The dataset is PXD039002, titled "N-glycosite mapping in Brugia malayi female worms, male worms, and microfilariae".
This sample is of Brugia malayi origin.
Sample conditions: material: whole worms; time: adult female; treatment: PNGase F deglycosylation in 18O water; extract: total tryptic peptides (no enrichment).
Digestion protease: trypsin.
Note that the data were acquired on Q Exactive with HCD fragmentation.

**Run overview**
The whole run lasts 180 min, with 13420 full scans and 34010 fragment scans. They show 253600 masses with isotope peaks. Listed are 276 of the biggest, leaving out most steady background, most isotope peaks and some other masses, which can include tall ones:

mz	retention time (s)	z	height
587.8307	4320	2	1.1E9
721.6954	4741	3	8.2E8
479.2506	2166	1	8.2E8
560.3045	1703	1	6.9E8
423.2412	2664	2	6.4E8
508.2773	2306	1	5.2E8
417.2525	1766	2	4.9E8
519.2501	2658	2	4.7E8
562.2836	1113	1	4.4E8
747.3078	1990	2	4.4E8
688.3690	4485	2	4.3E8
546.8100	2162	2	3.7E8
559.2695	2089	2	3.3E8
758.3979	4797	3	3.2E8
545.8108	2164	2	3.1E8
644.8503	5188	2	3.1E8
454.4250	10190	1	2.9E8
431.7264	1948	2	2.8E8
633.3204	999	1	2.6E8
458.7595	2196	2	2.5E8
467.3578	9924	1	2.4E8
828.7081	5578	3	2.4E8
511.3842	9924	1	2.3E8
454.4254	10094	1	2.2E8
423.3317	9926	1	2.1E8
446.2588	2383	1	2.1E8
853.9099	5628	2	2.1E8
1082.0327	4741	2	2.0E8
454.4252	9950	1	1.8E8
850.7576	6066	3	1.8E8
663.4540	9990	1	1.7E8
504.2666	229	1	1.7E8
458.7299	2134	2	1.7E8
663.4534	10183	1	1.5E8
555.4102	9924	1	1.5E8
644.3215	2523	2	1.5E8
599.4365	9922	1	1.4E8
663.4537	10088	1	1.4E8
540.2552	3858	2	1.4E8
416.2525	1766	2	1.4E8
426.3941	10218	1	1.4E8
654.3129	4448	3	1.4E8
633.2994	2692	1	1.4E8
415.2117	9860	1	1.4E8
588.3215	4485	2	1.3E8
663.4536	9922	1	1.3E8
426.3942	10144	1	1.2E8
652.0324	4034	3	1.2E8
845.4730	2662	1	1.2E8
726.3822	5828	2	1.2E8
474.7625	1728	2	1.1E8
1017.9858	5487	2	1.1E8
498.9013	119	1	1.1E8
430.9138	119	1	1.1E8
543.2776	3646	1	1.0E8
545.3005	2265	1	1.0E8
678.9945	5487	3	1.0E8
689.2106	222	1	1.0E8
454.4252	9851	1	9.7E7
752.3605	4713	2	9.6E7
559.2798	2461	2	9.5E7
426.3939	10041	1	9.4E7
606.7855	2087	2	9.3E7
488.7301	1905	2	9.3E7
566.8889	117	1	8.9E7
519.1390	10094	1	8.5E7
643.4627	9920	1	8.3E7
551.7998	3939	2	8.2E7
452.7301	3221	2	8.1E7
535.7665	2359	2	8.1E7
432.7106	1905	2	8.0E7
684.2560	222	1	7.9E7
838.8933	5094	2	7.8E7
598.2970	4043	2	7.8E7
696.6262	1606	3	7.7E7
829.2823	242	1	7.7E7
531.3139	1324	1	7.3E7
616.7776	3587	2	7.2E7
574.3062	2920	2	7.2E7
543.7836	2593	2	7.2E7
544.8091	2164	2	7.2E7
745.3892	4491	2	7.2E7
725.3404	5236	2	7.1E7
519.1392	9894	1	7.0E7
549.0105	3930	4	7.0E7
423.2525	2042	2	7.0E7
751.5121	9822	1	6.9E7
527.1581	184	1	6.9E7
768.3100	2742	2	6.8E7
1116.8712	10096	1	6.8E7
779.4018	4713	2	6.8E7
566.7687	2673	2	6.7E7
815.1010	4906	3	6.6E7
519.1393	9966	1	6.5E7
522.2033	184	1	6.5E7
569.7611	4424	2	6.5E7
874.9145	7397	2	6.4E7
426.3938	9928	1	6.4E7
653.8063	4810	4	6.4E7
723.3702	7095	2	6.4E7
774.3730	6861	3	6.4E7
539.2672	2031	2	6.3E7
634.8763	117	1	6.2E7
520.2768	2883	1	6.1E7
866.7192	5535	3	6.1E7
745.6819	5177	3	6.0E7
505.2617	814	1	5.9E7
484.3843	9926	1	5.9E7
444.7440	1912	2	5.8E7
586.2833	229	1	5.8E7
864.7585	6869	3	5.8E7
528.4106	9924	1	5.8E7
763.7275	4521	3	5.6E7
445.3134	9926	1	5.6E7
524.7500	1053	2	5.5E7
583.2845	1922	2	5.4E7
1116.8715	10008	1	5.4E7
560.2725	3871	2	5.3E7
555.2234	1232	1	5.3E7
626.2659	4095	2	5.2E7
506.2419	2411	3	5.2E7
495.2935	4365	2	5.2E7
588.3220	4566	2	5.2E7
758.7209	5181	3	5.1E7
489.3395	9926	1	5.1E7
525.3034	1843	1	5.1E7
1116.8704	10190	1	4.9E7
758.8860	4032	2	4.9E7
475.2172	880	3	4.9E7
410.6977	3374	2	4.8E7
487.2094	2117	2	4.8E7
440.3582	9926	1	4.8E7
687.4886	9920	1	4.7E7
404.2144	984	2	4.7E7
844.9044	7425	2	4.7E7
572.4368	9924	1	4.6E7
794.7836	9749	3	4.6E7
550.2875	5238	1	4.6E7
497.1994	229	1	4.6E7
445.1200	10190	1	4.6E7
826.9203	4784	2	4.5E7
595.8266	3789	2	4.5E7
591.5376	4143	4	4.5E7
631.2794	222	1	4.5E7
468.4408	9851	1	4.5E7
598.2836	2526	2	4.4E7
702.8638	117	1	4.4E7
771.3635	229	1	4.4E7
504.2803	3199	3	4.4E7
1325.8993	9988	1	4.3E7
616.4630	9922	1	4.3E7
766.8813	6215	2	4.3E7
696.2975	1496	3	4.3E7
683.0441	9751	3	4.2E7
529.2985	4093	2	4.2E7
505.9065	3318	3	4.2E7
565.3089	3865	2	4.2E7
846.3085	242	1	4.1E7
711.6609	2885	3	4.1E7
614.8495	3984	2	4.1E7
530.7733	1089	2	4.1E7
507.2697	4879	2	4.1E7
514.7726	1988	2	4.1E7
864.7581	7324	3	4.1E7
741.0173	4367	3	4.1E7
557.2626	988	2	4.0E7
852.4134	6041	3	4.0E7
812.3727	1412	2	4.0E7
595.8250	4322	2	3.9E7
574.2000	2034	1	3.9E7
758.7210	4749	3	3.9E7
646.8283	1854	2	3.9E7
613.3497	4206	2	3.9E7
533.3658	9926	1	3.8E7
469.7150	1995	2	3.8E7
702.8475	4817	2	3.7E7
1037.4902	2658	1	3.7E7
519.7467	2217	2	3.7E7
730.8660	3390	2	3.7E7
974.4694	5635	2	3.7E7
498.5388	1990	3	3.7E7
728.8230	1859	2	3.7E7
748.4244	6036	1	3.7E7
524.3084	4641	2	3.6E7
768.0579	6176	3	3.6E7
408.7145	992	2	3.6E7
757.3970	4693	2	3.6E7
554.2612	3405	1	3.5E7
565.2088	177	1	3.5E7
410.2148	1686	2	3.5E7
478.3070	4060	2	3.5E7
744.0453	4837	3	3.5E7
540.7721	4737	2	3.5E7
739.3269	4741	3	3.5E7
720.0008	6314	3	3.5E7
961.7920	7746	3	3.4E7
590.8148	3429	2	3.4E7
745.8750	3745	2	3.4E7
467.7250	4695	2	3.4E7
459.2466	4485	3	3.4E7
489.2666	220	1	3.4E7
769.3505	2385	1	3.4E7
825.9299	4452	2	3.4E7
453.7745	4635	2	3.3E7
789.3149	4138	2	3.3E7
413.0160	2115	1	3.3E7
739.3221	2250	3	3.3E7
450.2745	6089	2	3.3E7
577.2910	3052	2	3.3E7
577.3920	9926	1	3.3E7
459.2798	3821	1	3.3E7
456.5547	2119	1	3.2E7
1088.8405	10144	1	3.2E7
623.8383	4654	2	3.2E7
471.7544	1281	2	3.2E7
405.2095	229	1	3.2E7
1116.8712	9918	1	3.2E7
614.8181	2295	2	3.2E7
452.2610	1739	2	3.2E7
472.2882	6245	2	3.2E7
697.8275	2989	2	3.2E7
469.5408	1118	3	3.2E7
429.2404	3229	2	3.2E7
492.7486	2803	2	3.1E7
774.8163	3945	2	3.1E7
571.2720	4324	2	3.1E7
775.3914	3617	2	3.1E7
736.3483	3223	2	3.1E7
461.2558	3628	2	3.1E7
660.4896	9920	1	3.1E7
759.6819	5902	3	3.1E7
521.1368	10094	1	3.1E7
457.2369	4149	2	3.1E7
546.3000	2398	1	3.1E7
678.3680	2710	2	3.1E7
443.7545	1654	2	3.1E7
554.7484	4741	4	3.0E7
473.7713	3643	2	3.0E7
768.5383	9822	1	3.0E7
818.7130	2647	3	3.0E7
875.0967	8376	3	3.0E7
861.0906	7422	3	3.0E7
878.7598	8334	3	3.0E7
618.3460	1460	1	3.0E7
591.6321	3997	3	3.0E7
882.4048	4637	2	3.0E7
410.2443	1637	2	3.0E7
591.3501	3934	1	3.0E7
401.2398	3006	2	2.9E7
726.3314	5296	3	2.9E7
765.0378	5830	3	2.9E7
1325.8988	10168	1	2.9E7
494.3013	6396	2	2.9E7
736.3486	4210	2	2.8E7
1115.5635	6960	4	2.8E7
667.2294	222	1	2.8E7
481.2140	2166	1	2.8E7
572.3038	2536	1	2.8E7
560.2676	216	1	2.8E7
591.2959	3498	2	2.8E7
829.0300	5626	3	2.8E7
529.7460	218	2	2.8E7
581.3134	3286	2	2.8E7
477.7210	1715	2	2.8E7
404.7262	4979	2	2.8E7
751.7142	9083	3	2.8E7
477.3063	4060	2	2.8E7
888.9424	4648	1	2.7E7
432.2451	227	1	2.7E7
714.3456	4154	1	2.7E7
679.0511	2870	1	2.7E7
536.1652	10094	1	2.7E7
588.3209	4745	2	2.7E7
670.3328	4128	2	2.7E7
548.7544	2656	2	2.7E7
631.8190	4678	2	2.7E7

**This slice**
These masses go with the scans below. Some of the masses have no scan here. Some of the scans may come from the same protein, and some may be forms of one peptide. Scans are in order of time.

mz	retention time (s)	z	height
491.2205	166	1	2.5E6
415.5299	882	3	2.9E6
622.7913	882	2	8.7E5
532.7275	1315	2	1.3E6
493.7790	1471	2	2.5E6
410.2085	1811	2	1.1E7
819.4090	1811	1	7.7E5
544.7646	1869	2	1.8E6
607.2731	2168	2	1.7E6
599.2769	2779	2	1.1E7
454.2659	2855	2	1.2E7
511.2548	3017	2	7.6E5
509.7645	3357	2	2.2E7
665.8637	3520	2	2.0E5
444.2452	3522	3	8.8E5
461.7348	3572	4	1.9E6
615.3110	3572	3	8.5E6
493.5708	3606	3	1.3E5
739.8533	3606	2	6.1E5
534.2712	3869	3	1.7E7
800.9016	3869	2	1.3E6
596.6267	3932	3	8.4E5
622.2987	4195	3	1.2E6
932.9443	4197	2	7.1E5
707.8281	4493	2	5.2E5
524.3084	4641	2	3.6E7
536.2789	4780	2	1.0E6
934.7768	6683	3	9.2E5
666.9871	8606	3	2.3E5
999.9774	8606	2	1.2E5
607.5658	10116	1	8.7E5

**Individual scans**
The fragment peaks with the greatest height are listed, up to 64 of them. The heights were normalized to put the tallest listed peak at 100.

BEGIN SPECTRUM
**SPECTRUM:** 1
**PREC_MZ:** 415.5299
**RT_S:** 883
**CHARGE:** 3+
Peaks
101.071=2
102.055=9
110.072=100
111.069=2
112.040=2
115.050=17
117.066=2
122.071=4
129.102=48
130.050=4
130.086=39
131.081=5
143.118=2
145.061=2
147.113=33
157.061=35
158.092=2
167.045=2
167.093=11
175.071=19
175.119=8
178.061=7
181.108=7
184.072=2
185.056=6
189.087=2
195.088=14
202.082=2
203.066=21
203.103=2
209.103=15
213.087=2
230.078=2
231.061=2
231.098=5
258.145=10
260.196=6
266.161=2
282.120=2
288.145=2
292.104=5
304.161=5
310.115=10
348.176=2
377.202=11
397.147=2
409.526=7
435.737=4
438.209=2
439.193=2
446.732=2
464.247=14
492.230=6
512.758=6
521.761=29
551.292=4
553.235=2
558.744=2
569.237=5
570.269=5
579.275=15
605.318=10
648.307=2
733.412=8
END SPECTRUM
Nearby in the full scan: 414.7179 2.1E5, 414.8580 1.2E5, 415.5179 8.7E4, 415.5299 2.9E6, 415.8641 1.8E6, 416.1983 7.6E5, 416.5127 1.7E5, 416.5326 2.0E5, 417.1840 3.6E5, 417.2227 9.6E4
Ion assignments:
Imm-E	102.055
Imm-H	110.072
y(1)-18	129.102
y(1)-17	130.086
y(1)	147.113
internal-GH-28	167.093
a(2)	175.071
b(2)-18	185.056
internal-GH	195.088
b(2)	203.066
internal-TE-28	203.103
internal-TE-18	213.087
internal-DD	231.061
internal-TE	231.098
y(2)-18	258.145
internal-HK	266.161
internal-DGH	310.115
y(9)(3+)	348.176
y(3)	377.202
precursor-18(3+)	409.526
y(7)(2+)	435.737
internal-DGHK	438.209
y(8)(2+)	464.247
y(4)	492.230
y(9)-18(2+)	512.758
y(9)(2+)	521.761
y(10)-18(2+)	570.269
y(10)(2+)	579.275
y(5)	605.318
y(6)	733.412
Ranking:
* SDDGHKLDTEK (confidence 99%)
From: Fatty-acid and retinol-binding protein 1 (far-1, Q93142)

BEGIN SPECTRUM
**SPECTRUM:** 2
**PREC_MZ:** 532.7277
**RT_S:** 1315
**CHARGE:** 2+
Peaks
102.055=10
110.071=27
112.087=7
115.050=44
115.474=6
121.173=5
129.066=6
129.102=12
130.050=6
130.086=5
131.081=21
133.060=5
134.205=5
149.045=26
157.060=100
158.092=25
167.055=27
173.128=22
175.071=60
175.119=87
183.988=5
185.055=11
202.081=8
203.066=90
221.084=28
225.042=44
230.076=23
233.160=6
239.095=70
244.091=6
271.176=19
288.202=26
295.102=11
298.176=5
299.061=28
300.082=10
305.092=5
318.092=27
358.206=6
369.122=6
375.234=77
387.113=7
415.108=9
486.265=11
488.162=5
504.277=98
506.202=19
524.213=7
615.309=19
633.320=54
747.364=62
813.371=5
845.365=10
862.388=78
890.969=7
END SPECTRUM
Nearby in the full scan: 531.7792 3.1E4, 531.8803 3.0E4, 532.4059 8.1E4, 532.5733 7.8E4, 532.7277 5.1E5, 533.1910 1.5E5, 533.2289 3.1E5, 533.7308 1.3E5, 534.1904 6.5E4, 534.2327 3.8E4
Ion assignments:
Imm-E	102.055
Imm-R-17	112.087
y(1)-17	158.092
a(2)	175.071
y(1)	175.119
b(2)-18	185.055
internal-DN-28	202.081
b(2)	203.066
internal-DN	230.076
internal-NE	244.091
y(2)-17	271.176
y(2)	288.202
b(3)-18	300.082
b(3)	318.092
y(3)-17	358.206
y(3)	375.234
b(4)-17	415.108
y(4)-18	486.265
internal-DNEE	488.162
y(4)	504.277
precursor-17(2+)	524.213
y(5)-18	615.309
y(5)	633.320
y(6)	747.364
y(7)-17	845.365
y(7)	862.388
Ranking:
* SDDNEESLR (confidence 99%)
From: UMP-CMP kinase (Bm3965, A0A0K0JCL7)

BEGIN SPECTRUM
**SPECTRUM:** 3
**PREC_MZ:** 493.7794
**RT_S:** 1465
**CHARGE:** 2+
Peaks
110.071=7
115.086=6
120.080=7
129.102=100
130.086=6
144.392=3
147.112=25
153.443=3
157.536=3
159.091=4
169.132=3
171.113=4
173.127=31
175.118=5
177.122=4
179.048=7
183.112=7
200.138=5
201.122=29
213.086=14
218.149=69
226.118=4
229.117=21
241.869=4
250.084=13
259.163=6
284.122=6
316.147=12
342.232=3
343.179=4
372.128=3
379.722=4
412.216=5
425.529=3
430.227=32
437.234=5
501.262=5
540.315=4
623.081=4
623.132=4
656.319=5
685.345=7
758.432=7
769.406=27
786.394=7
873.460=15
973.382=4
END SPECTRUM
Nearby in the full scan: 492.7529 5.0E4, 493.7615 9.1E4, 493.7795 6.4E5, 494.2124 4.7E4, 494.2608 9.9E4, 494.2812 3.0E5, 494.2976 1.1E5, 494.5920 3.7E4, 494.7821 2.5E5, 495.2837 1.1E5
Ion assignments:
y(1)-18	129.102
y(1)-17	130.086
y(1)	147.112
y(2)-18	200.138
a(2)	201.122
internal-PD	213.086
y(2)	218.149
b(2)	229.117
internal-PDA	284.122
b(3)	316.147
y(7)(2+)	379.722
y(4)-18	412.216
y(4)	430.227
y(8)(2+)	437.234
y(5)-18	540.315
y(7)	758.432
b(7)	769.406
y(8)	873.460
Ranking:
* IDSLKPDAK (confidence 99%)
From: Fatty-acid and retinol-binding protein 1 (far-1, Q93142)

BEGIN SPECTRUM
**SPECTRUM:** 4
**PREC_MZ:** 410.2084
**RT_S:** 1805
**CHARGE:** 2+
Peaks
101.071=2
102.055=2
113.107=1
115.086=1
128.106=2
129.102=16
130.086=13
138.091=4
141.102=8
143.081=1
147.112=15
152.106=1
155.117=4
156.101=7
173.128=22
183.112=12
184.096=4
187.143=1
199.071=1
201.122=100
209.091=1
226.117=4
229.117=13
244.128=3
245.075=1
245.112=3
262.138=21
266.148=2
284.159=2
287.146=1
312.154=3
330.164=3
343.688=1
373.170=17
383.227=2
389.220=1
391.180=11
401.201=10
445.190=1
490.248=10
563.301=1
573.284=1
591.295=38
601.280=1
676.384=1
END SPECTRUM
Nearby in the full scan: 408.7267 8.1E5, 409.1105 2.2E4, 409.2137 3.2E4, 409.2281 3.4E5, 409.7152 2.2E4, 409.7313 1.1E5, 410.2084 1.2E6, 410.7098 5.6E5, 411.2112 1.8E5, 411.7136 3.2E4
Ion assignments:
Imm-E	102.055
y(1)-18	129.102
y(1)-17	130.086
y(1)	147.112
a(2)	201.122
b(2)	229.117
y(2)-18	244.128
internal-ED	245.075
y(2)-17	245.112
y(2)	262.138
y(5)-18(2+)	287.146
b(3)-18	312.154
b(3)	330.164
y(6)-18(2+)	343.688
y(3)-18	373.170
y(3)	391.180
precursor-18(2+)	401.201
internal-TVED	445.190
y(4)	490.248
y(5)-18	573.284
y(5)	591.295
Ranking:
* DLTVEDK (confidence 90%)
From: Fatty-acid and retinol-binding protein 1 (far-1, Q93142)

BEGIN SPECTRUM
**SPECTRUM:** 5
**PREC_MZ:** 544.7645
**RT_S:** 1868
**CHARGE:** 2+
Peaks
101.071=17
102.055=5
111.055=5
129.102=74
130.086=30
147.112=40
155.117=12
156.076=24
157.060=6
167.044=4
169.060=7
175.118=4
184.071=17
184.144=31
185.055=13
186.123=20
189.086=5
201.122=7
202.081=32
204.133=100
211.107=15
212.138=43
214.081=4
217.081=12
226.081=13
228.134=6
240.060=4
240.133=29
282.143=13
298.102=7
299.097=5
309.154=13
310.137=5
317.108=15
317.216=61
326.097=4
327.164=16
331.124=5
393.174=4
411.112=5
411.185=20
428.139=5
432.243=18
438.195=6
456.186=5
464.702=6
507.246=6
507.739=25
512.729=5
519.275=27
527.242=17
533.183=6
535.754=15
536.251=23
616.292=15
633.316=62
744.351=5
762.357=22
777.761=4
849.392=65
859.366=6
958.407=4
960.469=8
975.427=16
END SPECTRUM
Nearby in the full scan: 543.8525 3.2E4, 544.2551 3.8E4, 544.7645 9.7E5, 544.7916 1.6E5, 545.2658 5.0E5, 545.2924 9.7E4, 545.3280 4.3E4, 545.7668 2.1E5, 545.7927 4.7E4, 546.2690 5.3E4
Ion assignments: no assignments
Ranking: unknown

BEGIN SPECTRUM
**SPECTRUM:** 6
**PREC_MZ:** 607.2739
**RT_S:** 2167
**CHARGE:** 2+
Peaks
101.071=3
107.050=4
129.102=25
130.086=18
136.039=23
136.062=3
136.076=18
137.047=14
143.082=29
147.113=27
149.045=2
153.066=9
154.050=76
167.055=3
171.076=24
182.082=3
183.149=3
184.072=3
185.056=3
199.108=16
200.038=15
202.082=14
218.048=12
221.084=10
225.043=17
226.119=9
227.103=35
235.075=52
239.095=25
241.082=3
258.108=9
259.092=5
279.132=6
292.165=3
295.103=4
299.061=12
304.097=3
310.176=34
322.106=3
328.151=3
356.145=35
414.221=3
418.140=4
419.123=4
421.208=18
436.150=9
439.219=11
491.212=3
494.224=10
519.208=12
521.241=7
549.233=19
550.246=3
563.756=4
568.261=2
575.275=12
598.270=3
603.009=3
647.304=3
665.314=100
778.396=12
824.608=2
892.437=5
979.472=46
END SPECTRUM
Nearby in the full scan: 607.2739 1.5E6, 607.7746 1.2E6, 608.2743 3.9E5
Ion assignments:
y(1)-18	129.102
y(1)-17	130.086
Imm-Y	136.076
y(1)	147.113
b(2)-64	171.076
internal-SN-18	184.072
internal-PE-28	199.108
internal-SN	202.082
internal-PE	227.103
b(2)	235.075
internal-EE-18	241.082
b(3)-64	258.108
internal-EE	259.092
y(2)-18	292.165
b(3)-18	304.097
y(2)	310.176
b(3)	322.106
internal-PEE	356.145
b(4)-18	418.140
b(4)-17	419.123
y(3)-18	421.208
b(4)	436.150
y(3)	439.219
internal-PEEY	519.208
a(5)	521.241
b(5)	549.233
y(4)-18	550.246
y(9)(2+)	563.756
y(4)	568.261
precursor-64(2+)	575.275
precursor-18(2+)	598.270
y(5)-18	647.304
y(5)	665.314
y(6)	778.396
y(7)	892.437
y(8)	979.472
Ranking:
* SM[Oxidation]SNIPEEYK (confidence 99%)
From: Fatty-acid and retinol-binding protein 1 (far-1, Q93142)

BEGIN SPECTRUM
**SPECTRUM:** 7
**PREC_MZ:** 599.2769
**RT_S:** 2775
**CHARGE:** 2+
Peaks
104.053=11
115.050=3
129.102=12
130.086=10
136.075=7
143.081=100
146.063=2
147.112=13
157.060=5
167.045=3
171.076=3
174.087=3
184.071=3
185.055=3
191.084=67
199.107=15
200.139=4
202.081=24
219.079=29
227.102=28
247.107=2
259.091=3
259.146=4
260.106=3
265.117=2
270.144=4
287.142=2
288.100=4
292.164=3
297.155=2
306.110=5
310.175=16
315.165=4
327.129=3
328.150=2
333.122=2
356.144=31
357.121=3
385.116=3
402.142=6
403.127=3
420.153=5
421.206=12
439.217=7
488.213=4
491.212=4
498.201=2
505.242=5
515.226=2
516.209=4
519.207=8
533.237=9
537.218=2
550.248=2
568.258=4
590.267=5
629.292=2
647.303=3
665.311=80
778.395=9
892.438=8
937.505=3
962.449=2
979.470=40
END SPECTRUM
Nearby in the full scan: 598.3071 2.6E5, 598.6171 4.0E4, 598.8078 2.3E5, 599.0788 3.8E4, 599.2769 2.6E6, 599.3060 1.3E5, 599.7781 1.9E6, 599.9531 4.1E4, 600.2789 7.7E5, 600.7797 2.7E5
Relative to scan 6, the neutral mass is about 15.99 Da lighter. The peaks in common include scan 6's y(1), y(2), y(3), y(4), y(5), y(6), y(7) and y(8). Moved by the same mass: that scan's b(2) to 219.079, b(3) to 306.110, b(4) to 420.153, b(5) to 533.237.
Ion assignments:
Imm-M	104.053
y(1)-18	129.102
y(1)-17	130.086
Imm-Y	136.075
y(1)	147.112
internal-SN-28	174.087
internal-SN-18	184.071
a(2)	191.084
internal-PE-28	199.107
internal-SN	202.081
b(2)	219.079
internal-PE	227.102
internal-EE	259.091
b(3)-18	288.100
y(2)-18	292.164
internal-SNI-18	297.155
b(3)	306.110
y(2)	310.175
internal-SNI	315.165
internal-MSN	333.122
internal-PEE	356.144
b(4)-18	402.142
b(4)-17	403.127
b(4)	420.153
y(3)-18	421.206
y(3)	439.217
a(5)	505.242
b(5)-18	515.226
b(5)-17	516.209
internal-PEEY	519.207
b(5)	533.237
y(4)-18	550.248
y(4)	568.258
precursor-18(2+)	590.267
y(5)-18	647.303
y(5)	665.311
y(6)	778.395
y(7)	892.438
y(8)-17	962.449
y(8)	979.470
Ranking:
* SMSNIPEEYK (confidence 99%)
From: Fatty-acid and retinol-binding protein 1 (far-1, Q93142)

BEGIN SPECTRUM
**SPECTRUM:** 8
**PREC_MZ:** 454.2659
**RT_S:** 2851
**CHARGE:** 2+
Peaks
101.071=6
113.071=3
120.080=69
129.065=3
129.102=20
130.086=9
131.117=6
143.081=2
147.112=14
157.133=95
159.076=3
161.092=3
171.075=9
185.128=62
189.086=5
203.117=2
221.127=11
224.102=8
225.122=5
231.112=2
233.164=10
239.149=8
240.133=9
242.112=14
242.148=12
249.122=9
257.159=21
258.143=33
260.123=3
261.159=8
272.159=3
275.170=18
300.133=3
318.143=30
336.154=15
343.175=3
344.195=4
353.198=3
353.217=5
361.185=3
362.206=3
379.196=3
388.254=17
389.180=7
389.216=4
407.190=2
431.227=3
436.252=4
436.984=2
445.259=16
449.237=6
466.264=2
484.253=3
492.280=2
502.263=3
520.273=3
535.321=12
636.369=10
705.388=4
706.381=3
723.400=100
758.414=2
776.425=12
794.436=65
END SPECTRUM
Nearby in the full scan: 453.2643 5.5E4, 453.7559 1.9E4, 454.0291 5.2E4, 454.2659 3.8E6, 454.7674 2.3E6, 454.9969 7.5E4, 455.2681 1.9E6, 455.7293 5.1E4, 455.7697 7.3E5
Ion assignments:
Imm-Q	101.071
Imm-F	120.080
y(1)-18	129.102
y(1)-17	130.086
y(1)	147.112
a(2)	157.133
internal-AS	159.076
internal-ST-28	161.092
internal-ST-18	171.075
b(2)	185.128
internal-ST	189.086
internal-TF-28	221.127
internal-TF-18	231.112
internal-FL-28	233.164
internal-AST-18	242.112
internal-LQ	242.148
internal-TF	249.122
y(2)-18	257.159
y(2)-17	258.143
internal-AST	260.123
internal-FL	261.159
b(3)	272.159
y(2)	275.170
internal-STF-18	318.143
internal-STF	336.154
y(6)-18(2+)	353.198
y(6)(2+)	362.206
y(3)	388.254
internal-FLQ	389.216
internal-ASTF	407.190
precursor-18(2+)	445.259
internal-STFL	449.237
a(5)	492.280
b(5)-18	502.263
b(5)	520.273
y(4)	535.321
y(5)	636.369
y(6)-18	705.388
y(6)	723.400
y(7)-18	776.425
y(7)	794.436
Ranking:
* IASTFLQK (confidence 99%)
From: a variant or close relative of Fatty-acid and retinol-binding protein 1 (far-1, Q93142)

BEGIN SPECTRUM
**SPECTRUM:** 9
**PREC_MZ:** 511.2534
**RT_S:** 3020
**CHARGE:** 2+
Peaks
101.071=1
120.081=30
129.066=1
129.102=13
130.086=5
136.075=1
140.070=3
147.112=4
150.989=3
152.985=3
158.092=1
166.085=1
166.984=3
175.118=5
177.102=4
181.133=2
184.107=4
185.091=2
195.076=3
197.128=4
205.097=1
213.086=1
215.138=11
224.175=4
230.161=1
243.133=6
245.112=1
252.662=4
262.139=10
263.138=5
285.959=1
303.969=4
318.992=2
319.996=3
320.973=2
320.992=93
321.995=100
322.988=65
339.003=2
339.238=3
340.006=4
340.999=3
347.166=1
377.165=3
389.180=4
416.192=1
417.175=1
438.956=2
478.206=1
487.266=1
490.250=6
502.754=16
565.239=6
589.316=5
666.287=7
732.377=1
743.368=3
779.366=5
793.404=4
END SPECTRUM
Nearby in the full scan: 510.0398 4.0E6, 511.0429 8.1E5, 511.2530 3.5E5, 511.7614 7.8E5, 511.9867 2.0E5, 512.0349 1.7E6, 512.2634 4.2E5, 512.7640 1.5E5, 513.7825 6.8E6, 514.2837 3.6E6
Ion assignments:
y(1)-17	158.092
y(1)	175.118
a(2)	215.138
b(2)	243.133
y(3)	347.166
y(4)	478.206
y(5)	565.239
y(6)	666.287
y(7)	779.366
Ranking:
* ELLTSMGDR (confidence 90%)
From: BMA-MLC-4, isoform a (bma-mlc-4, A0A0J9Y1P5)
Probable co-eluting peptide: QTGFVLDDK, 2+, precursor 511.76. Ions: y(1) 147.112, y(2) 262.139, y(3) 377.165, y(4) 490.250, y(5) 589.316, y(7) 793.404

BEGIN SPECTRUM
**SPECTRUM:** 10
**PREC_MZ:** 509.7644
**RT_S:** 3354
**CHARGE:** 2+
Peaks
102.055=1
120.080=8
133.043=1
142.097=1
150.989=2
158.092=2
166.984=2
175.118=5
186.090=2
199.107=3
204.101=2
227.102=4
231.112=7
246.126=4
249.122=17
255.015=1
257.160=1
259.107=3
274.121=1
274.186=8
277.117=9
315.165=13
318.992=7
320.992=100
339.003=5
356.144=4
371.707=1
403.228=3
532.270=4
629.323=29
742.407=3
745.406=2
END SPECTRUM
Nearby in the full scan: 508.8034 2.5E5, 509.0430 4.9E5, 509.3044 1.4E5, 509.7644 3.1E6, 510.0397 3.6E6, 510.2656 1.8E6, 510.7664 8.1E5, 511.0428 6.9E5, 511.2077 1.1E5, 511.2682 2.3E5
Ion assignments:
a(1)	102.055
Imm-F	120.080
y(1)-17	158.092
y(1)	175.118
internal-PE-28	199.107
internal-PE	227.102
a(2)	249.122
y(2)-17	257.160
b(2)-18	259.107
y(2)	274.186
b(2)	277.117
y(5)(2+)	315.165
internal-PEE	356.144
y(6)(2+)	371.707
y(3)	403.228
y(4)	532.270
y(5)	629.323
y(6)	742.407
Ranking:
* EFIPEEVR (confidence 99%)
From: Fatty-acid and retinol-binding protein 1 (far-1, Q93142)

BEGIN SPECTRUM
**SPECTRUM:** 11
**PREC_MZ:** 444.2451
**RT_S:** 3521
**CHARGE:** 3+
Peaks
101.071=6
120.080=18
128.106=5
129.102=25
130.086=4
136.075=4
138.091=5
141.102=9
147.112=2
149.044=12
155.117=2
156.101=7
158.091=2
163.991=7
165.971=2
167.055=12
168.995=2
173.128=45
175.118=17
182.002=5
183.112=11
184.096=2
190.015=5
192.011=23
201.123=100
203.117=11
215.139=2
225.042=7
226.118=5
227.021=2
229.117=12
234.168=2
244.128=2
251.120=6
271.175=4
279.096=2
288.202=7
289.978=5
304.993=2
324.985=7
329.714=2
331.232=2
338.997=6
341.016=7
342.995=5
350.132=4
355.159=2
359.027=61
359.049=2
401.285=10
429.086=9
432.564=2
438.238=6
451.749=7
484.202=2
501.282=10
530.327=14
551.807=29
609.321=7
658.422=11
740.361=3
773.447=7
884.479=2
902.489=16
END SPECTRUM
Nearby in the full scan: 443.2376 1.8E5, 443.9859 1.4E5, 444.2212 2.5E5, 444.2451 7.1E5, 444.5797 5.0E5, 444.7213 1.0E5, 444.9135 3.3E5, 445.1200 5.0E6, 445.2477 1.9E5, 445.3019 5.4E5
Compared with scan 4, the neutral mass is about 511.31 Da heavier. The peaks in common include that scan's b(2). Shifted by that mass: scan 4's y(1) to 658.422 (y(5) here), y(2) to 773.447 (y(6) here), y(3) to 902.489 (y(7) here).
Ion assignments:
y(1)-17	158.091
y(1)	175.118
a(2)	201.123
internal-LT	215.139
b(2)	229.117
internal-DK	244.128
y(2)-17	271.175
y(2)	288.202
y(5)(2+)	329.714
y(3)	401.285
precursor-18(3+)	438.238
y(7)(2+)	451.749
y(8)(2+)	501.282
y(4)	530.327
y(9)(2+)	551.807
y(5)	658.422
y(6)	773.447
y(7)-18	884.479
y(7)	902.489
Ranking:
* DLTVEDKEILR (confidence 99%)
From: Fatty-acid and retinol-binding protein 1 (far-1, Q93142)

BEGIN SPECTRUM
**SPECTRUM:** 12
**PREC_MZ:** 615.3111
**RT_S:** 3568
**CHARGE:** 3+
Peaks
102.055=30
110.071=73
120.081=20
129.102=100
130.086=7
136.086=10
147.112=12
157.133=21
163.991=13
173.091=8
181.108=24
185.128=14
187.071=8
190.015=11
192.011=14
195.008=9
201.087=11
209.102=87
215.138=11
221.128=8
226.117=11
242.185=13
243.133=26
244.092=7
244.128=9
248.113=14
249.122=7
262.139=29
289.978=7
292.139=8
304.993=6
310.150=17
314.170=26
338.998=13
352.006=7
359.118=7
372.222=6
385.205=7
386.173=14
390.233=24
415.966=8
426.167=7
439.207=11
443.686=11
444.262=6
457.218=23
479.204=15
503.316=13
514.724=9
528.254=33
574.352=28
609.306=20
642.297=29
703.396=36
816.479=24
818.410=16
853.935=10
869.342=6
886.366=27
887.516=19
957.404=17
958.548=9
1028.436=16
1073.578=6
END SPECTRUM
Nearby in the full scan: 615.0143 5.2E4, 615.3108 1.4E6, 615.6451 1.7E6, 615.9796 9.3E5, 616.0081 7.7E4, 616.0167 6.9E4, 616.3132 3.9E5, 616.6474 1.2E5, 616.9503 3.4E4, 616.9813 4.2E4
Ion assignments:
Imm-E	102.055
Imm-H	110.071
Imm-F	120.081
y(1)-18	129.102
y(1)-17	130.086
y(1)	147.112
internal-AL-28	157.133
internal-AT	173.091
a(2)	181.108
internal-AL	185.128
internal-DA	187.071
internal-EA	201.087
b(2)	209.102
internal-LE-28	215.138
internal-TF-28	221.128
internal-LK	242.185
internal-LE	243.133
internal-NE	244.092
y(2)-18	244.128
internal-TF	249.122
y(2)	262.139
b(3)-18	292.139
b(3)	310.150
internal-ALE	314.170
internal-NED	359.118
y(3)-18	372.222
internal-AALE	385.205
b(7)(2+)	386.173
y(3)	390.233
b(4)-18	439.207
b(8)(2+)	443.686
y(8)(2+)	444.262
b(4)	457.218
b(9)(2+)	479.204
y(4)	503.316
b(10)(2+)	514.724
b(5)	528.254
y(5)	574.352
precursor-18(3+)	609.306
b(6)	642.297
y(6)	703.396
y(7)	816.479
y(15)(2+)	818.410
y(16)(2+)	853.935
b(8)-17	869.342
b(8)	886.366
y(8)	887.516
b(9)	957.404
y(9)	958.548
b(10)	1028.436
y(10)	1073.578
Ranking:
* HATFANEDAALEALKDK (confidence 99%)
From: Fatty-acid and retinol-binding protein 1 (far-1, Q93142)

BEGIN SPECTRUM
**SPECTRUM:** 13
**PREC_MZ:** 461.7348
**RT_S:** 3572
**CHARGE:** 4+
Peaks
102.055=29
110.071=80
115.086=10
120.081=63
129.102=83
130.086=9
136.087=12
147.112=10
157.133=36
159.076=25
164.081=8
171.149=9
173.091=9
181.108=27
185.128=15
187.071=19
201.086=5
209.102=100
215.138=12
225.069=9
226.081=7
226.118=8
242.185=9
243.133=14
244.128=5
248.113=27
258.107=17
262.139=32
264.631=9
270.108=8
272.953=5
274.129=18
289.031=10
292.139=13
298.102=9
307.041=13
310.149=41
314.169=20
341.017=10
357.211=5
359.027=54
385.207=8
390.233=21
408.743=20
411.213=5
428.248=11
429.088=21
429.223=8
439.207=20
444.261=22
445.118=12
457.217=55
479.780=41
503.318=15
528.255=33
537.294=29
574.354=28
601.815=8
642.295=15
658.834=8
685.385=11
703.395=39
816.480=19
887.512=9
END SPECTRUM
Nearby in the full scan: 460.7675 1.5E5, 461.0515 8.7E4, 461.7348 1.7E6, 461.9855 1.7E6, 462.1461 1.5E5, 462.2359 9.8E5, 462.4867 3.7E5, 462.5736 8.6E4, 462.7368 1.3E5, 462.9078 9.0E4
The same neutral mass as scan 12, at another charge and at about the same time. Recurring here: scan 12's y(2), y(3), y(4), y(5), y(6), y(7), y(8) and y(8)(2+).
Ion assignments:
Imm-E	102.055
Imm-H	110.071
Imm-F	120.081
y(1)-18	129.102
y(1)-17	130.086
y(1)	147.112
internal-AL-28	157.133
internal-DA-28	159.076
internal-AT	173.091
a(2)	181.108
internal-AL	185.128
internal-DA	187.071
internal-EA	201.086
b(2)	209.102
internal-LE-28	215.138
internal-LK	242.185
internal-LE	243.133
y(2)-18	244.128
internal-DAA	258.107
y(2)	262.139
b(5)(2+)	264.631
b(3)-18	292.139
b(3)	310.149
internal-ALE	314.169
internal-LKD	357.211
internal-AALE	385.207
y(3)	390.233
y(7)(2+)	408.743
internal-ALKD	428.248
a(4)	429.223
b(4)-18	439.207
y(8)(2+)	444.261
b(4)	457.217
y(9)(2+)	479.780
y(4)	503.318
b(5)	528.255
y(10)(2+)	537.294
y(5)	574.354
y(11)(2+)	601.815
b(6)	642.295
y(12)(2+)	658.834
y(6)-18	685.385
y(6)	703.395
y(7)	816.480
y(8)	887.512
Ranking:
* HATFANEDAALEALKDK (confidence 99%)
From: Fatty-acid and retinol-binding protein 1 (far-1, Q93142)

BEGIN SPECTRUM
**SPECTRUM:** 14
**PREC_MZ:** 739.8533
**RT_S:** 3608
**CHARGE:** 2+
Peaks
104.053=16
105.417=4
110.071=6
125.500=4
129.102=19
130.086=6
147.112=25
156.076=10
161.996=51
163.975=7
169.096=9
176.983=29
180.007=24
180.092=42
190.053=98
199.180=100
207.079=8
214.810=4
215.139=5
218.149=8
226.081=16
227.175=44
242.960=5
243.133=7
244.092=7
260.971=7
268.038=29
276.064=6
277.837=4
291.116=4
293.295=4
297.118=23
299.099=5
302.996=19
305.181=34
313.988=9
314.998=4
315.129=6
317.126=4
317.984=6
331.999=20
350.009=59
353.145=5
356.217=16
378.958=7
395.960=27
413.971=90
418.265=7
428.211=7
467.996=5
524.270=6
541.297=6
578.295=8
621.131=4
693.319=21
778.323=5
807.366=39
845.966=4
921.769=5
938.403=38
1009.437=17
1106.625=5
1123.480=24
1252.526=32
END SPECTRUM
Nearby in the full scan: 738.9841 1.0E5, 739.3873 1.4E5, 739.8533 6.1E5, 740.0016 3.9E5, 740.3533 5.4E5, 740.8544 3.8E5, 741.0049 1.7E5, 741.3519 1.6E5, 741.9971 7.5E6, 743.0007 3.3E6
Ion assignments:
Imm-M	104.053
y(1)-18	129.102
y(1)-17	130.086
y(1)	147.112
a(2)	199.180
y(2)	218.149
b(2)	227.175
internal-ENA-18	297.118
y(3)	305.181
internal-ENA	315.129
internal-NAM	317.126
b(3)	356.217
y(4)	418.265
internal-LENA	428.211
b(5)-17	524.270
b(5)	541.297
y(5)	578.295
y(6)	693.319
y(7)	807.366
y(8)	938.403
y(9)	1009.437
y(10)	1123.480
y(11)	1252.526
Ranking:
* LLENAMNDC[Carbamidomethyl]LSAK (confidence 99%)
From: UMP-CMP kinase (Bm3965, A0A0K0JCL7)

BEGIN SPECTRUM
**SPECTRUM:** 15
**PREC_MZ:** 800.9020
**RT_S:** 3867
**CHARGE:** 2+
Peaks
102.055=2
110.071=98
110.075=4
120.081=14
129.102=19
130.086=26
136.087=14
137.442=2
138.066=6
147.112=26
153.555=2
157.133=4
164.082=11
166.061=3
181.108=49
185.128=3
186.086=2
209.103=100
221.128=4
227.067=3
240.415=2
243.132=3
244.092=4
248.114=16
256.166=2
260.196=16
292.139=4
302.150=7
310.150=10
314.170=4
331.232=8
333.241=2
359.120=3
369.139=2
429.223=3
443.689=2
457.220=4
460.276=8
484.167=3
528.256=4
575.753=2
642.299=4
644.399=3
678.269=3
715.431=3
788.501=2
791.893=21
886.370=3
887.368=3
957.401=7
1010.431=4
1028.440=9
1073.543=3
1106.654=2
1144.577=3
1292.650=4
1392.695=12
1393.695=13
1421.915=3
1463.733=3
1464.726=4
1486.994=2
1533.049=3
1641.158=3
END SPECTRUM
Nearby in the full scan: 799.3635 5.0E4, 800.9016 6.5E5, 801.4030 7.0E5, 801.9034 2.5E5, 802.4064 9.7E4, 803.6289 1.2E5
Relative to scan 13, the neutral mass is about 243.12 Da lighter. The peaks in common include scan 13's b(2), b(3), b(4), b(5), b(6) and y(1). Shifted by that mass: that scan's y(4) to 260.196 (y(2) here), y(5) to 331.232 (y(3) here), y(6) to 460.276 (y(4) here), y(8) to 644.399 (y(6) here).
Ion assignments:
Imm-E	102.055
Imm-H	110.071
Imm-F	120.081
y(1)-18	129.102
y(1)-17	130.086
y(1)	147.112
internal-AL-28	157.133
a(2)	181.108
internal-AL	185.128
internal-AN	186.086
b(2)	209.103
internal-LE	243.132
internal-NE	244.092
internal-AAL	256.166
y(2)	260.196
b(3)-18	292.139
b(3)	310.150
internal-ALE	314.170
y(3)	331.232
internal-NED	359.120
a(4)	429.223
b(8)(2+)	443.689
b(4)	457.220
y(4)	460.276
b(5)	528.256
b(6)	642.299
y(6)	644.399
y(7)	715.431
precursor-18(2+)	791.893
b(8)	886.370
b(9)	957.401
b(10)-18	1010.431
b(10)	1028.440
y(10)	1073.543
y(11)	1144.577
y(13)	1392.695
y(13)+i	1393.695
y(14)	1463.733
y(14)+i	1464.726
Ranking:
* HATFANEDAALEALK (confidence 99%)
From: Fatty-acid and retinol-binding protein 1 (far-1, Q93142)

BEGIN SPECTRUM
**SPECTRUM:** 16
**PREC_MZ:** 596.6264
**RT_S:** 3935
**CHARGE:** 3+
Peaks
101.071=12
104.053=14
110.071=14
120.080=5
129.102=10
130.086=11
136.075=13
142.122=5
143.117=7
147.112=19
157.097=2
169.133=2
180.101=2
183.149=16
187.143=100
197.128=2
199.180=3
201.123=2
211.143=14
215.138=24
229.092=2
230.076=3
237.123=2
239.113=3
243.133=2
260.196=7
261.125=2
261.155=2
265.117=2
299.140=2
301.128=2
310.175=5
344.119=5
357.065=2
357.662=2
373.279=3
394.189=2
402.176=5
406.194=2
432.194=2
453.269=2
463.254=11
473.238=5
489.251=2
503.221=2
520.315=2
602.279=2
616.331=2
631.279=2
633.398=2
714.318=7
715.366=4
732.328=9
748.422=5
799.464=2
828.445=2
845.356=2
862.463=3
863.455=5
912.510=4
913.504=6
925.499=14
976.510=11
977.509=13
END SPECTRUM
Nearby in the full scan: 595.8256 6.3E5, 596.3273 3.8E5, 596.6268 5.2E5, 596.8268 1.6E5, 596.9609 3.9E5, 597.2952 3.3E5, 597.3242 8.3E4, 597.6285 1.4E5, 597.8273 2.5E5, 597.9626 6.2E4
Ion assignments:
Imm-Q	101.071
Imm-M	104.053
Imm-H	110.071
y(1)-18	129.102
y(1)-17	130.086
Imm-Y	136.075
y(1)	147.112
y(3)(2+)	237.123
b(2)	265.117
y(2)	310.175
b(6)-18(2+)	357.662
b(3)	402.176
internal-IEY	406.194
internal-PIIE	453.269
y(7)(2+)	463.254
y(3)	473.238
b(4)	503.221
y(4)	602.279
internal-PIIEY	616.331
b(5)	631.279
b(6)-18	714.318
y(5)	715.366
b(6)	732.328
y(6)	828.445
b(7)-18	845.356
y(7)	925.499
Ranking:
* TYHTQTMPIIEYYK (confidence 99%)
From: UMP-CMP kinase (Bm3965, A0A0K0JCL7)
Probable co-eluting peptide: TLNNDIM[Oxidation]LIK, 2+, precursor 595.83. Ions: b(2) 215.138, y(2) 260.196, y(3) 373.279, y(4) 520.315, y(5) 633.398, y(6) 748.422, y(7) 862.463, y(8) 976.510

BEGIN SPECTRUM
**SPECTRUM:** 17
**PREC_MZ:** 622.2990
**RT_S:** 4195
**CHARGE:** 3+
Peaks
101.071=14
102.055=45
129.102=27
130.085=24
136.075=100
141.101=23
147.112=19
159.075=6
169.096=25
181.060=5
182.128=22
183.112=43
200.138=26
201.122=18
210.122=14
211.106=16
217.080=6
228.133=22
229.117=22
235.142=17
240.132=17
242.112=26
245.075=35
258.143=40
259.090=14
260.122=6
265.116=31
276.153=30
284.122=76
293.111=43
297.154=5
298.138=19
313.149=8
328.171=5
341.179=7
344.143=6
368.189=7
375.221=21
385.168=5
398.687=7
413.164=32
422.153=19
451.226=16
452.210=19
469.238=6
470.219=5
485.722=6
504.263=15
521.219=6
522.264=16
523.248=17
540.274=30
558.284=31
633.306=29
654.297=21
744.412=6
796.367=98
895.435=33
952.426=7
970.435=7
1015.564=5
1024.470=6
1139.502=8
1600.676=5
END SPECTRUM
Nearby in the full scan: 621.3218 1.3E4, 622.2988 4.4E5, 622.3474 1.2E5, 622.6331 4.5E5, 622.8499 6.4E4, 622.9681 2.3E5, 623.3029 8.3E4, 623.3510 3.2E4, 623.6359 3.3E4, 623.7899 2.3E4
Ion assignments:
a(1)	101.071
Imm-E	102.055
y(1)-18	129.102
y(1)-17	130.085
Imm-Y	136.075
internal-AP-28	141.101
y(1)	147.112
internal-SA	159.075
internal-AP	169.096
a(2)	200.138
internal-EV-28	201.122
b(2)-18	210.122
b(2)-17	211.106
internal-DE-28	217.080
b(2)	228.133
internal-EV	229.117
internal-APA	240.132
internal-SAT-18	242.112
internal-DE	245.075
y(2)-18	258.143
internal-EE	259.090
internal-SAT	260.122
internal-YE-28	265.116
y(2)	276.153
internal-PAD	284.122
internal-YE	293.111
b(3)-18	297.154
b(3)-17	298.138
internal-ATAP	341.179
internal-DEV	344.143
b(4)-18	368.189
y(3)	375.221
y(6)(2+)	398.687
internal-PADE	413.164
internal-YEE	422.153
b(5)-18	469.238
b(5)-17	470.219
y(4)	504.263
internal-EVYE	521.219
b(6)-18	540.274
b(6)	558.284
y(5)	633.306
y(11)(2+)	654.297
y(6)	796.367
y(7)	895.435
b(10)-18	952.426
b(10)	970.435
y(8)	1024.470
y(9)	1139.502
Ranking:
* QVSATAPADEVYEEVEK (confidence 99%)
From: UMP-CMP kinase (Bm3965, A0A0K0JCL7)

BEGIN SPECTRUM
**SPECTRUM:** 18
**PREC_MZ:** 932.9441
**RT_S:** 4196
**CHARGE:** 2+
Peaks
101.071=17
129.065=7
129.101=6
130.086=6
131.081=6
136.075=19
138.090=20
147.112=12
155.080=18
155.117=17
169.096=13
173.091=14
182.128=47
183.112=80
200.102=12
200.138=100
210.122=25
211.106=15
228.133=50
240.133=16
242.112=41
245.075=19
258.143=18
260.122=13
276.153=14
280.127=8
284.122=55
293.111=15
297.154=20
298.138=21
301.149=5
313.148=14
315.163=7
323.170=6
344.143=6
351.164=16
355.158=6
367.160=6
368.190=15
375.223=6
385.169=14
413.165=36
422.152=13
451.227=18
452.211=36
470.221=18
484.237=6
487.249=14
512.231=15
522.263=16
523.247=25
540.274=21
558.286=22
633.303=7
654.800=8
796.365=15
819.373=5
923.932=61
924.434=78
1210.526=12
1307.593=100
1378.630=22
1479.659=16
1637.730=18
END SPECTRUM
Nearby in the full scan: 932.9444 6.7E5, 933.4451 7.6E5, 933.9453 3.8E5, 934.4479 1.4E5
The same neutral mass as scan 17, at another charge and at about the same time. Shared peaks include scan 17's b(2), b(6), y(1), y(2), y(3), y(5) and y(6).
Ion assignments:
a(1)	101.071
y(1)-18	129.101
y(1)-17	130.086
Imm-Y	136.075
y(1)	147.112
internal-AT-18	155.080
internal-AP	169.096
internal-AT	173.091
a(2)	200.138
b(2)-18	210.122
b(2)-17	211.106
b(2)	228.133
internal-APA	240.133
internal-SAT-18	242.112
internal-DE	245.075
y(2)-18	258.143
internal-SAT	260.122
y(2)	276.153
internal-PAD	284.122
internal-YE	293.111
b(3)-18	297.154
b(3)-17	298.138
b(3)	315.163
internal-DEV	344.143
internal-APAD	355.158
b(4)-18	368.190
y(3)	375.223
internal-PADE	413.165
internal-YEE	422.152
b(5)-17	470.221
b(5)	487.249
internal-PADEV	512.231
b(6)-18	540.274
b(6)	558.286
y(5)	633.303
y(6)	796.365
y(15)(2+)	819.373
precursor-18(2+)	923.932
precursor-17(2+)	924.434
y(10)	1210.526
y(11)	1307.593
y(12)	1378.630
y(13)	1479.659
y(15)	1637.730
Ranking:
* QVSATAPADEVYEEVEK (confidence 99%)
From: UMP-CMP kinase (Bm3965, A0A0K0JCL7)

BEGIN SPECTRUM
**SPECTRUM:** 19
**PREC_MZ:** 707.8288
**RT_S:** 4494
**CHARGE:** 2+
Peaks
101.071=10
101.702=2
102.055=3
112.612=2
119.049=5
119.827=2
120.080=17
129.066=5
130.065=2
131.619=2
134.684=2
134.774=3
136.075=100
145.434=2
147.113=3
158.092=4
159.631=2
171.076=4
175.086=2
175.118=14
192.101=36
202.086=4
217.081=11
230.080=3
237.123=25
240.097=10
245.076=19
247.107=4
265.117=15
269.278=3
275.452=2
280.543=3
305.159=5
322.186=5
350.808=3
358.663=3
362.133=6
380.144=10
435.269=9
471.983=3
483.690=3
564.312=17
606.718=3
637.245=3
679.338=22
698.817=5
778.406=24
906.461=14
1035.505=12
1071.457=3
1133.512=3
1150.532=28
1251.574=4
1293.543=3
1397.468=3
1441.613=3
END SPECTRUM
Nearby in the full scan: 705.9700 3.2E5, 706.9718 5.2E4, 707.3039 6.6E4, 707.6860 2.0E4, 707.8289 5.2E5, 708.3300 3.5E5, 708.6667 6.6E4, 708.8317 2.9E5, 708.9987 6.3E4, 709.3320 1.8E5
Ion assignments:
Imm-Q	101.071
Imm-E	102.055
Imm-F	120.080
Imm-Y	136.075
y(1)-17	158.092
y(1)	175.118
internal-TD	217.081
a(2)	237.123
internal-DE	245.076
b(2)-18	247.107
b(2)	265.117
y(2)-17	305.159
y(2)	322.186
b(3)-18	362.133
b(3)	380.144
y(3)	435.269
y(4)	564.312
b(5)	637.245
y(5)	679.338
precursor-18(2+)	698.817
y(6)	778.406
y(7)	906.461
y(8)	1035.505
y(9)-17	1133.512
y(9)	1150.532
y(10)	1251.574
Ranking:
* YTDEQVDELFR (confidence 99%)
From: BMA-MLC-4, isoform a (bma-mlc-4, A0A0J9Y1P5)

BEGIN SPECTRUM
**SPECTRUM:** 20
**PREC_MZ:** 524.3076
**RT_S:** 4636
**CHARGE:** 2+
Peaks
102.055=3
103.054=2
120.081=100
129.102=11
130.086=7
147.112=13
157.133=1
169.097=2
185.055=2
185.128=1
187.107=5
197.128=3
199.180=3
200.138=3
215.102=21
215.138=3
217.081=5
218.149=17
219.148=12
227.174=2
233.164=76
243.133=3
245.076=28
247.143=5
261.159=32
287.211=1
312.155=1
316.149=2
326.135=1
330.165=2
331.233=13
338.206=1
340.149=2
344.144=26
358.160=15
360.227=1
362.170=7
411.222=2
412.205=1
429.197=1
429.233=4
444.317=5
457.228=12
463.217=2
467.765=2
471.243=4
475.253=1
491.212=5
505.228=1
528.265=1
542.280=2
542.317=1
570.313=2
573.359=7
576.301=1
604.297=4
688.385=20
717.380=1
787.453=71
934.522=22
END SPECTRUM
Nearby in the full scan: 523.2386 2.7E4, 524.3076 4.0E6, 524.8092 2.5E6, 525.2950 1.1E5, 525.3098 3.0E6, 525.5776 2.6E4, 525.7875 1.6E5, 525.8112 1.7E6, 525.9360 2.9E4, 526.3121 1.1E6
Ion assignments:
Imm-E	102.055
Imm-F	120.081
y(1)-18	129.102
y(1)-17	130.086
y(1)	147.112
internal-IA-28	157.133
internal-IA	185.128
internal-VD-28	187.107
internal-II-28	199.180
y(2)-18	200.138
internal-VD	215.102
internal-EI-28	215.138
internal-DE-28	217.081
y(2)	218.149
internal-FV-28	219.148
internal-II	227.174
a(2)	233.164
internal-EI	243.133
internal-DE	245.076
internal-FV	247.143
b(2)	261.159
internal-VDE-18	326.135
y(3)	331.233
internal-DEI-18	340.149
internal-VDE	344.144
internal-DEI	358.160
b(3)	360.227
internal-FVD	362.170
y(4)	444.317
internal-VDEI	457.228
y(8)(2+)	467.765
internal-DEII	471.243
b(4)	475.253
internal-FVDE	491.212
y(5)	573.359
a(5)	576.301
b(5)	604.297
y(6)	688.385
b(6)	717.380
y(7)	787.453
y(8)	934.522
Ranking:
* IFVDEIIAK (confidence 99%)
From: Fatty-acid and retinol-binding protein 1 (far-1, Q93142)

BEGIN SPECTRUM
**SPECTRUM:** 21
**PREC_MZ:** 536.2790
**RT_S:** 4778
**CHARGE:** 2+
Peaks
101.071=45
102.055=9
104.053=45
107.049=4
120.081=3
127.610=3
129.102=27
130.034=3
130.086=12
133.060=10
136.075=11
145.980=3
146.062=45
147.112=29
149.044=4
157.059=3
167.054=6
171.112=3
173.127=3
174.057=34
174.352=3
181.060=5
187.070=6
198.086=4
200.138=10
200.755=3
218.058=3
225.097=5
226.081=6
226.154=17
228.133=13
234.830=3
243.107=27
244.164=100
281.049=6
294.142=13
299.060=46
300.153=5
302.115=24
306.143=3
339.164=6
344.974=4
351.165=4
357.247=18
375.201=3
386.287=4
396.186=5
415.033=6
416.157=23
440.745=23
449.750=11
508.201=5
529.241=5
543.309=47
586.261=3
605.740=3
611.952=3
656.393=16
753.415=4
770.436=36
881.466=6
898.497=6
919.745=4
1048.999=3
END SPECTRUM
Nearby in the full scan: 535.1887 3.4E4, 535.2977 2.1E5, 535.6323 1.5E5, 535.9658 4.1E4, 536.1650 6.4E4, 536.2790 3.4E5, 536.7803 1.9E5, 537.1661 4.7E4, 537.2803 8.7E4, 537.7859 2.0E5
Ion assignments:
Imm-Q	101.071
Imm-E	102.055
Imm-M	104.053
y(1)-18	129.102
y(1)-17	130.086
a(1)	146.062
y(1)	147.112
internal-LG	171.112
b(1)	174.057
internal-GE	187.070
internal-NL-28	200.138
y(2)-18	226.154
internal-NL	228.133
internal-QN	243.107
y(2)	244.164
internal-LGE	300.153
b(2)	302.115
y(3)	357.247
b(3)	416.157
y(8)-18(2+)	440.745
y(8)(2+)	449.750
b(4)	529.241
y(5)	543.309
b(5)	586.261
y(6)	656.393
y(7)-17	753.415
y(7)	770.436
y(8)-17	881.466
y(8)	898.497
Ranking:
* [Acetyl]-MQNLGELPK (confidence 99%)
From: UMP-CMP kinase (Bm3965, A0A0K0JCL7)

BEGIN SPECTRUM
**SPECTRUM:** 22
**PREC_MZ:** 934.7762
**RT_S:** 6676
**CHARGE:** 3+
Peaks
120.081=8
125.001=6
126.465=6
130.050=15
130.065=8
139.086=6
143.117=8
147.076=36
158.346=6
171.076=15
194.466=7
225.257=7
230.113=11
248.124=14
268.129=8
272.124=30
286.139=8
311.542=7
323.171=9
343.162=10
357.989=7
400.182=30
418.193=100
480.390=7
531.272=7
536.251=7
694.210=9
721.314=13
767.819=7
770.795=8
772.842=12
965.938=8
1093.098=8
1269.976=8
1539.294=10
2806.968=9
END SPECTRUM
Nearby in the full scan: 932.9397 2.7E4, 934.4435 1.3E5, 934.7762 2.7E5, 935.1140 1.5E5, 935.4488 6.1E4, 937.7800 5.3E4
Ion assignments: no assignments
Ranking: unknown

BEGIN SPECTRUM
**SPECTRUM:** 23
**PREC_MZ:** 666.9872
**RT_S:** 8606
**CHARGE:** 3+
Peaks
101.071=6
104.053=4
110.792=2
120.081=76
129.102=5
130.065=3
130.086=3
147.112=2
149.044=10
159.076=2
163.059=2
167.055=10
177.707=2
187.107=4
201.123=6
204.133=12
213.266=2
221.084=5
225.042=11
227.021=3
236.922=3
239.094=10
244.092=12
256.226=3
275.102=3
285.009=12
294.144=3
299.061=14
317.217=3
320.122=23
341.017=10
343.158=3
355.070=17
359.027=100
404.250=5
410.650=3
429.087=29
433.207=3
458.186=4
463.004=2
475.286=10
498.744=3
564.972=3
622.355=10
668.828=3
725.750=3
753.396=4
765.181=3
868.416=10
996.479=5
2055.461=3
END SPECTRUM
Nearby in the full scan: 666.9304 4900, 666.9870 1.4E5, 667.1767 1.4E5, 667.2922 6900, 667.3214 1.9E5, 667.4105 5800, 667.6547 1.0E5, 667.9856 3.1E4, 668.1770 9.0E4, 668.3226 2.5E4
Ion assignments:
Imm-Q	101.071
Imm-M	104.053
Imm-F	120.081
y(1)-18	129.102
y(1)-17	130.086
y(1)	147.112
y(2)-17	187.107
y(2)	204.133
y(3)	317.217
b(3)	320.122
internal-DVQ	343.158
y(4)	404.250
b(4)	433.207
internal-DVQD	458.186
y(5)	475.286
y(9)(2+)	498.744
y(6)	622.355
y(7)	753.396
y(8)	868.416
y(9)	996.479
Ranking:
* DGFIDVQDLQDMFASLGK (confidence 99%)
From: BMA-MLC-4, isoform a (bma-mlc-4, A0A0J9Y1P5)

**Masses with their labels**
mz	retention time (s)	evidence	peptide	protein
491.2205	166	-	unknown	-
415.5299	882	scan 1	SDDGHKLDTEK	far-1
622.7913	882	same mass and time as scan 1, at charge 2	SDDGHKLDTEK	far-1
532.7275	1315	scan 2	SDDNEESLR	UMP-CMP kinase (A0A0K0JCL7)
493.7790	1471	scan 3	IDSLKPDAK	far-1
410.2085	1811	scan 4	DLTVEDK	far-1
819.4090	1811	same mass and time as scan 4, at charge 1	DLTVEDK	far-1
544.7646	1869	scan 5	unknown	-
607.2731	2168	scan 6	SM[Oxidation]SNIPEEYK	far-1
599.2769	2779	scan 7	SMSNIPEEYK	far-1
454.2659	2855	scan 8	IASTFLQK	a variant or close relative of far-1
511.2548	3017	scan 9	ELLTSMGDR	bma-mlc-4
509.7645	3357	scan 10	EFIPEEVR	far-1
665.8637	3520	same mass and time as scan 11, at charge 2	DLTVEDKEILR	far-1
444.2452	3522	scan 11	DLTVEDKEILR	far-1
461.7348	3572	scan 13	HATFANEDAALEALKDK	far-1
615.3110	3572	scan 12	HATFANEDAALEALKDK	far-1
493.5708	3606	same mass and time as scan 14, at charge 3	LLENAMNDC[Carbamidomethyl]LSAK	UMP-CMP kinase (A0A0K0JCL7)
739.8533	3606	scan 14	LLENAMNDC[Carbamidomethyl]LSAK	UMP-CMP kinase (A0A0K0JCL7)
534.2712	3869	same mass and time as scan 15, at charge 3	HATFANEDAALEALK	far-1
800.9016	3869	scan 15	HATFANEDAALEALK	far-1
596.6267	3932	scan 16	TYHTQTMPIIEYYK	UMP-CMP kinase (A0A0K0JCL7)
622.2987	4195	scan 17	QVSATAPADEVYEEVEK	UMP-CMP kinase (A0A0K0JCL7)
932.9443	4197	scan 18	QVSATAPADEVYEEVEK	UMP-CMP kinase (A0A0K0JCL7)
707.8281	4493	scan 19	YTDEQVDELFR	bma-mlc-4
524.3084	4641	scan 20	IFVDEIIAK	far-1
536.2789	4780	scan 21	[Acetyl]-MQNLGELPK	UMP-CMP kinase (A0A0K0JCL7)
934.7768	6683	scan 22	unknown	-
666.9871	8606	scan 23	DGFIDVQDLQDMFASLGK	bma-mlc-4
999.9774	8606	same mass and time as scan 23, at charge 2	DGFIDVQDLQDMFASLGK	bma-mlc-4
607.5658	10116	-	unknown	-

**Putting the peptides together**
- Scans 1, 3, 4, 6, 7, 8, 10, 11, 12, 13, 15 and 20: 10 peptides of Fatty-acid and retinol-binding protein 1 (far-1, Q93142) or of its close relatives.
- Scans 2, 14, 16, 17, 18 and 21: 5 peptides of UMP-CMP kinase (Bm3965, A0A0K0JCL7). These scans cover residues 1-9, 76-88, 140-148, 153-166 and 173-189 of its 196 residues.
- Scans 9, 19 and 23: 3 peptides of BMA-MLC-4, isoform a (bma-mlc-4, A0A0J9Y1P5). These scans cover residues 44-61 and 123-142 of its 169 residues.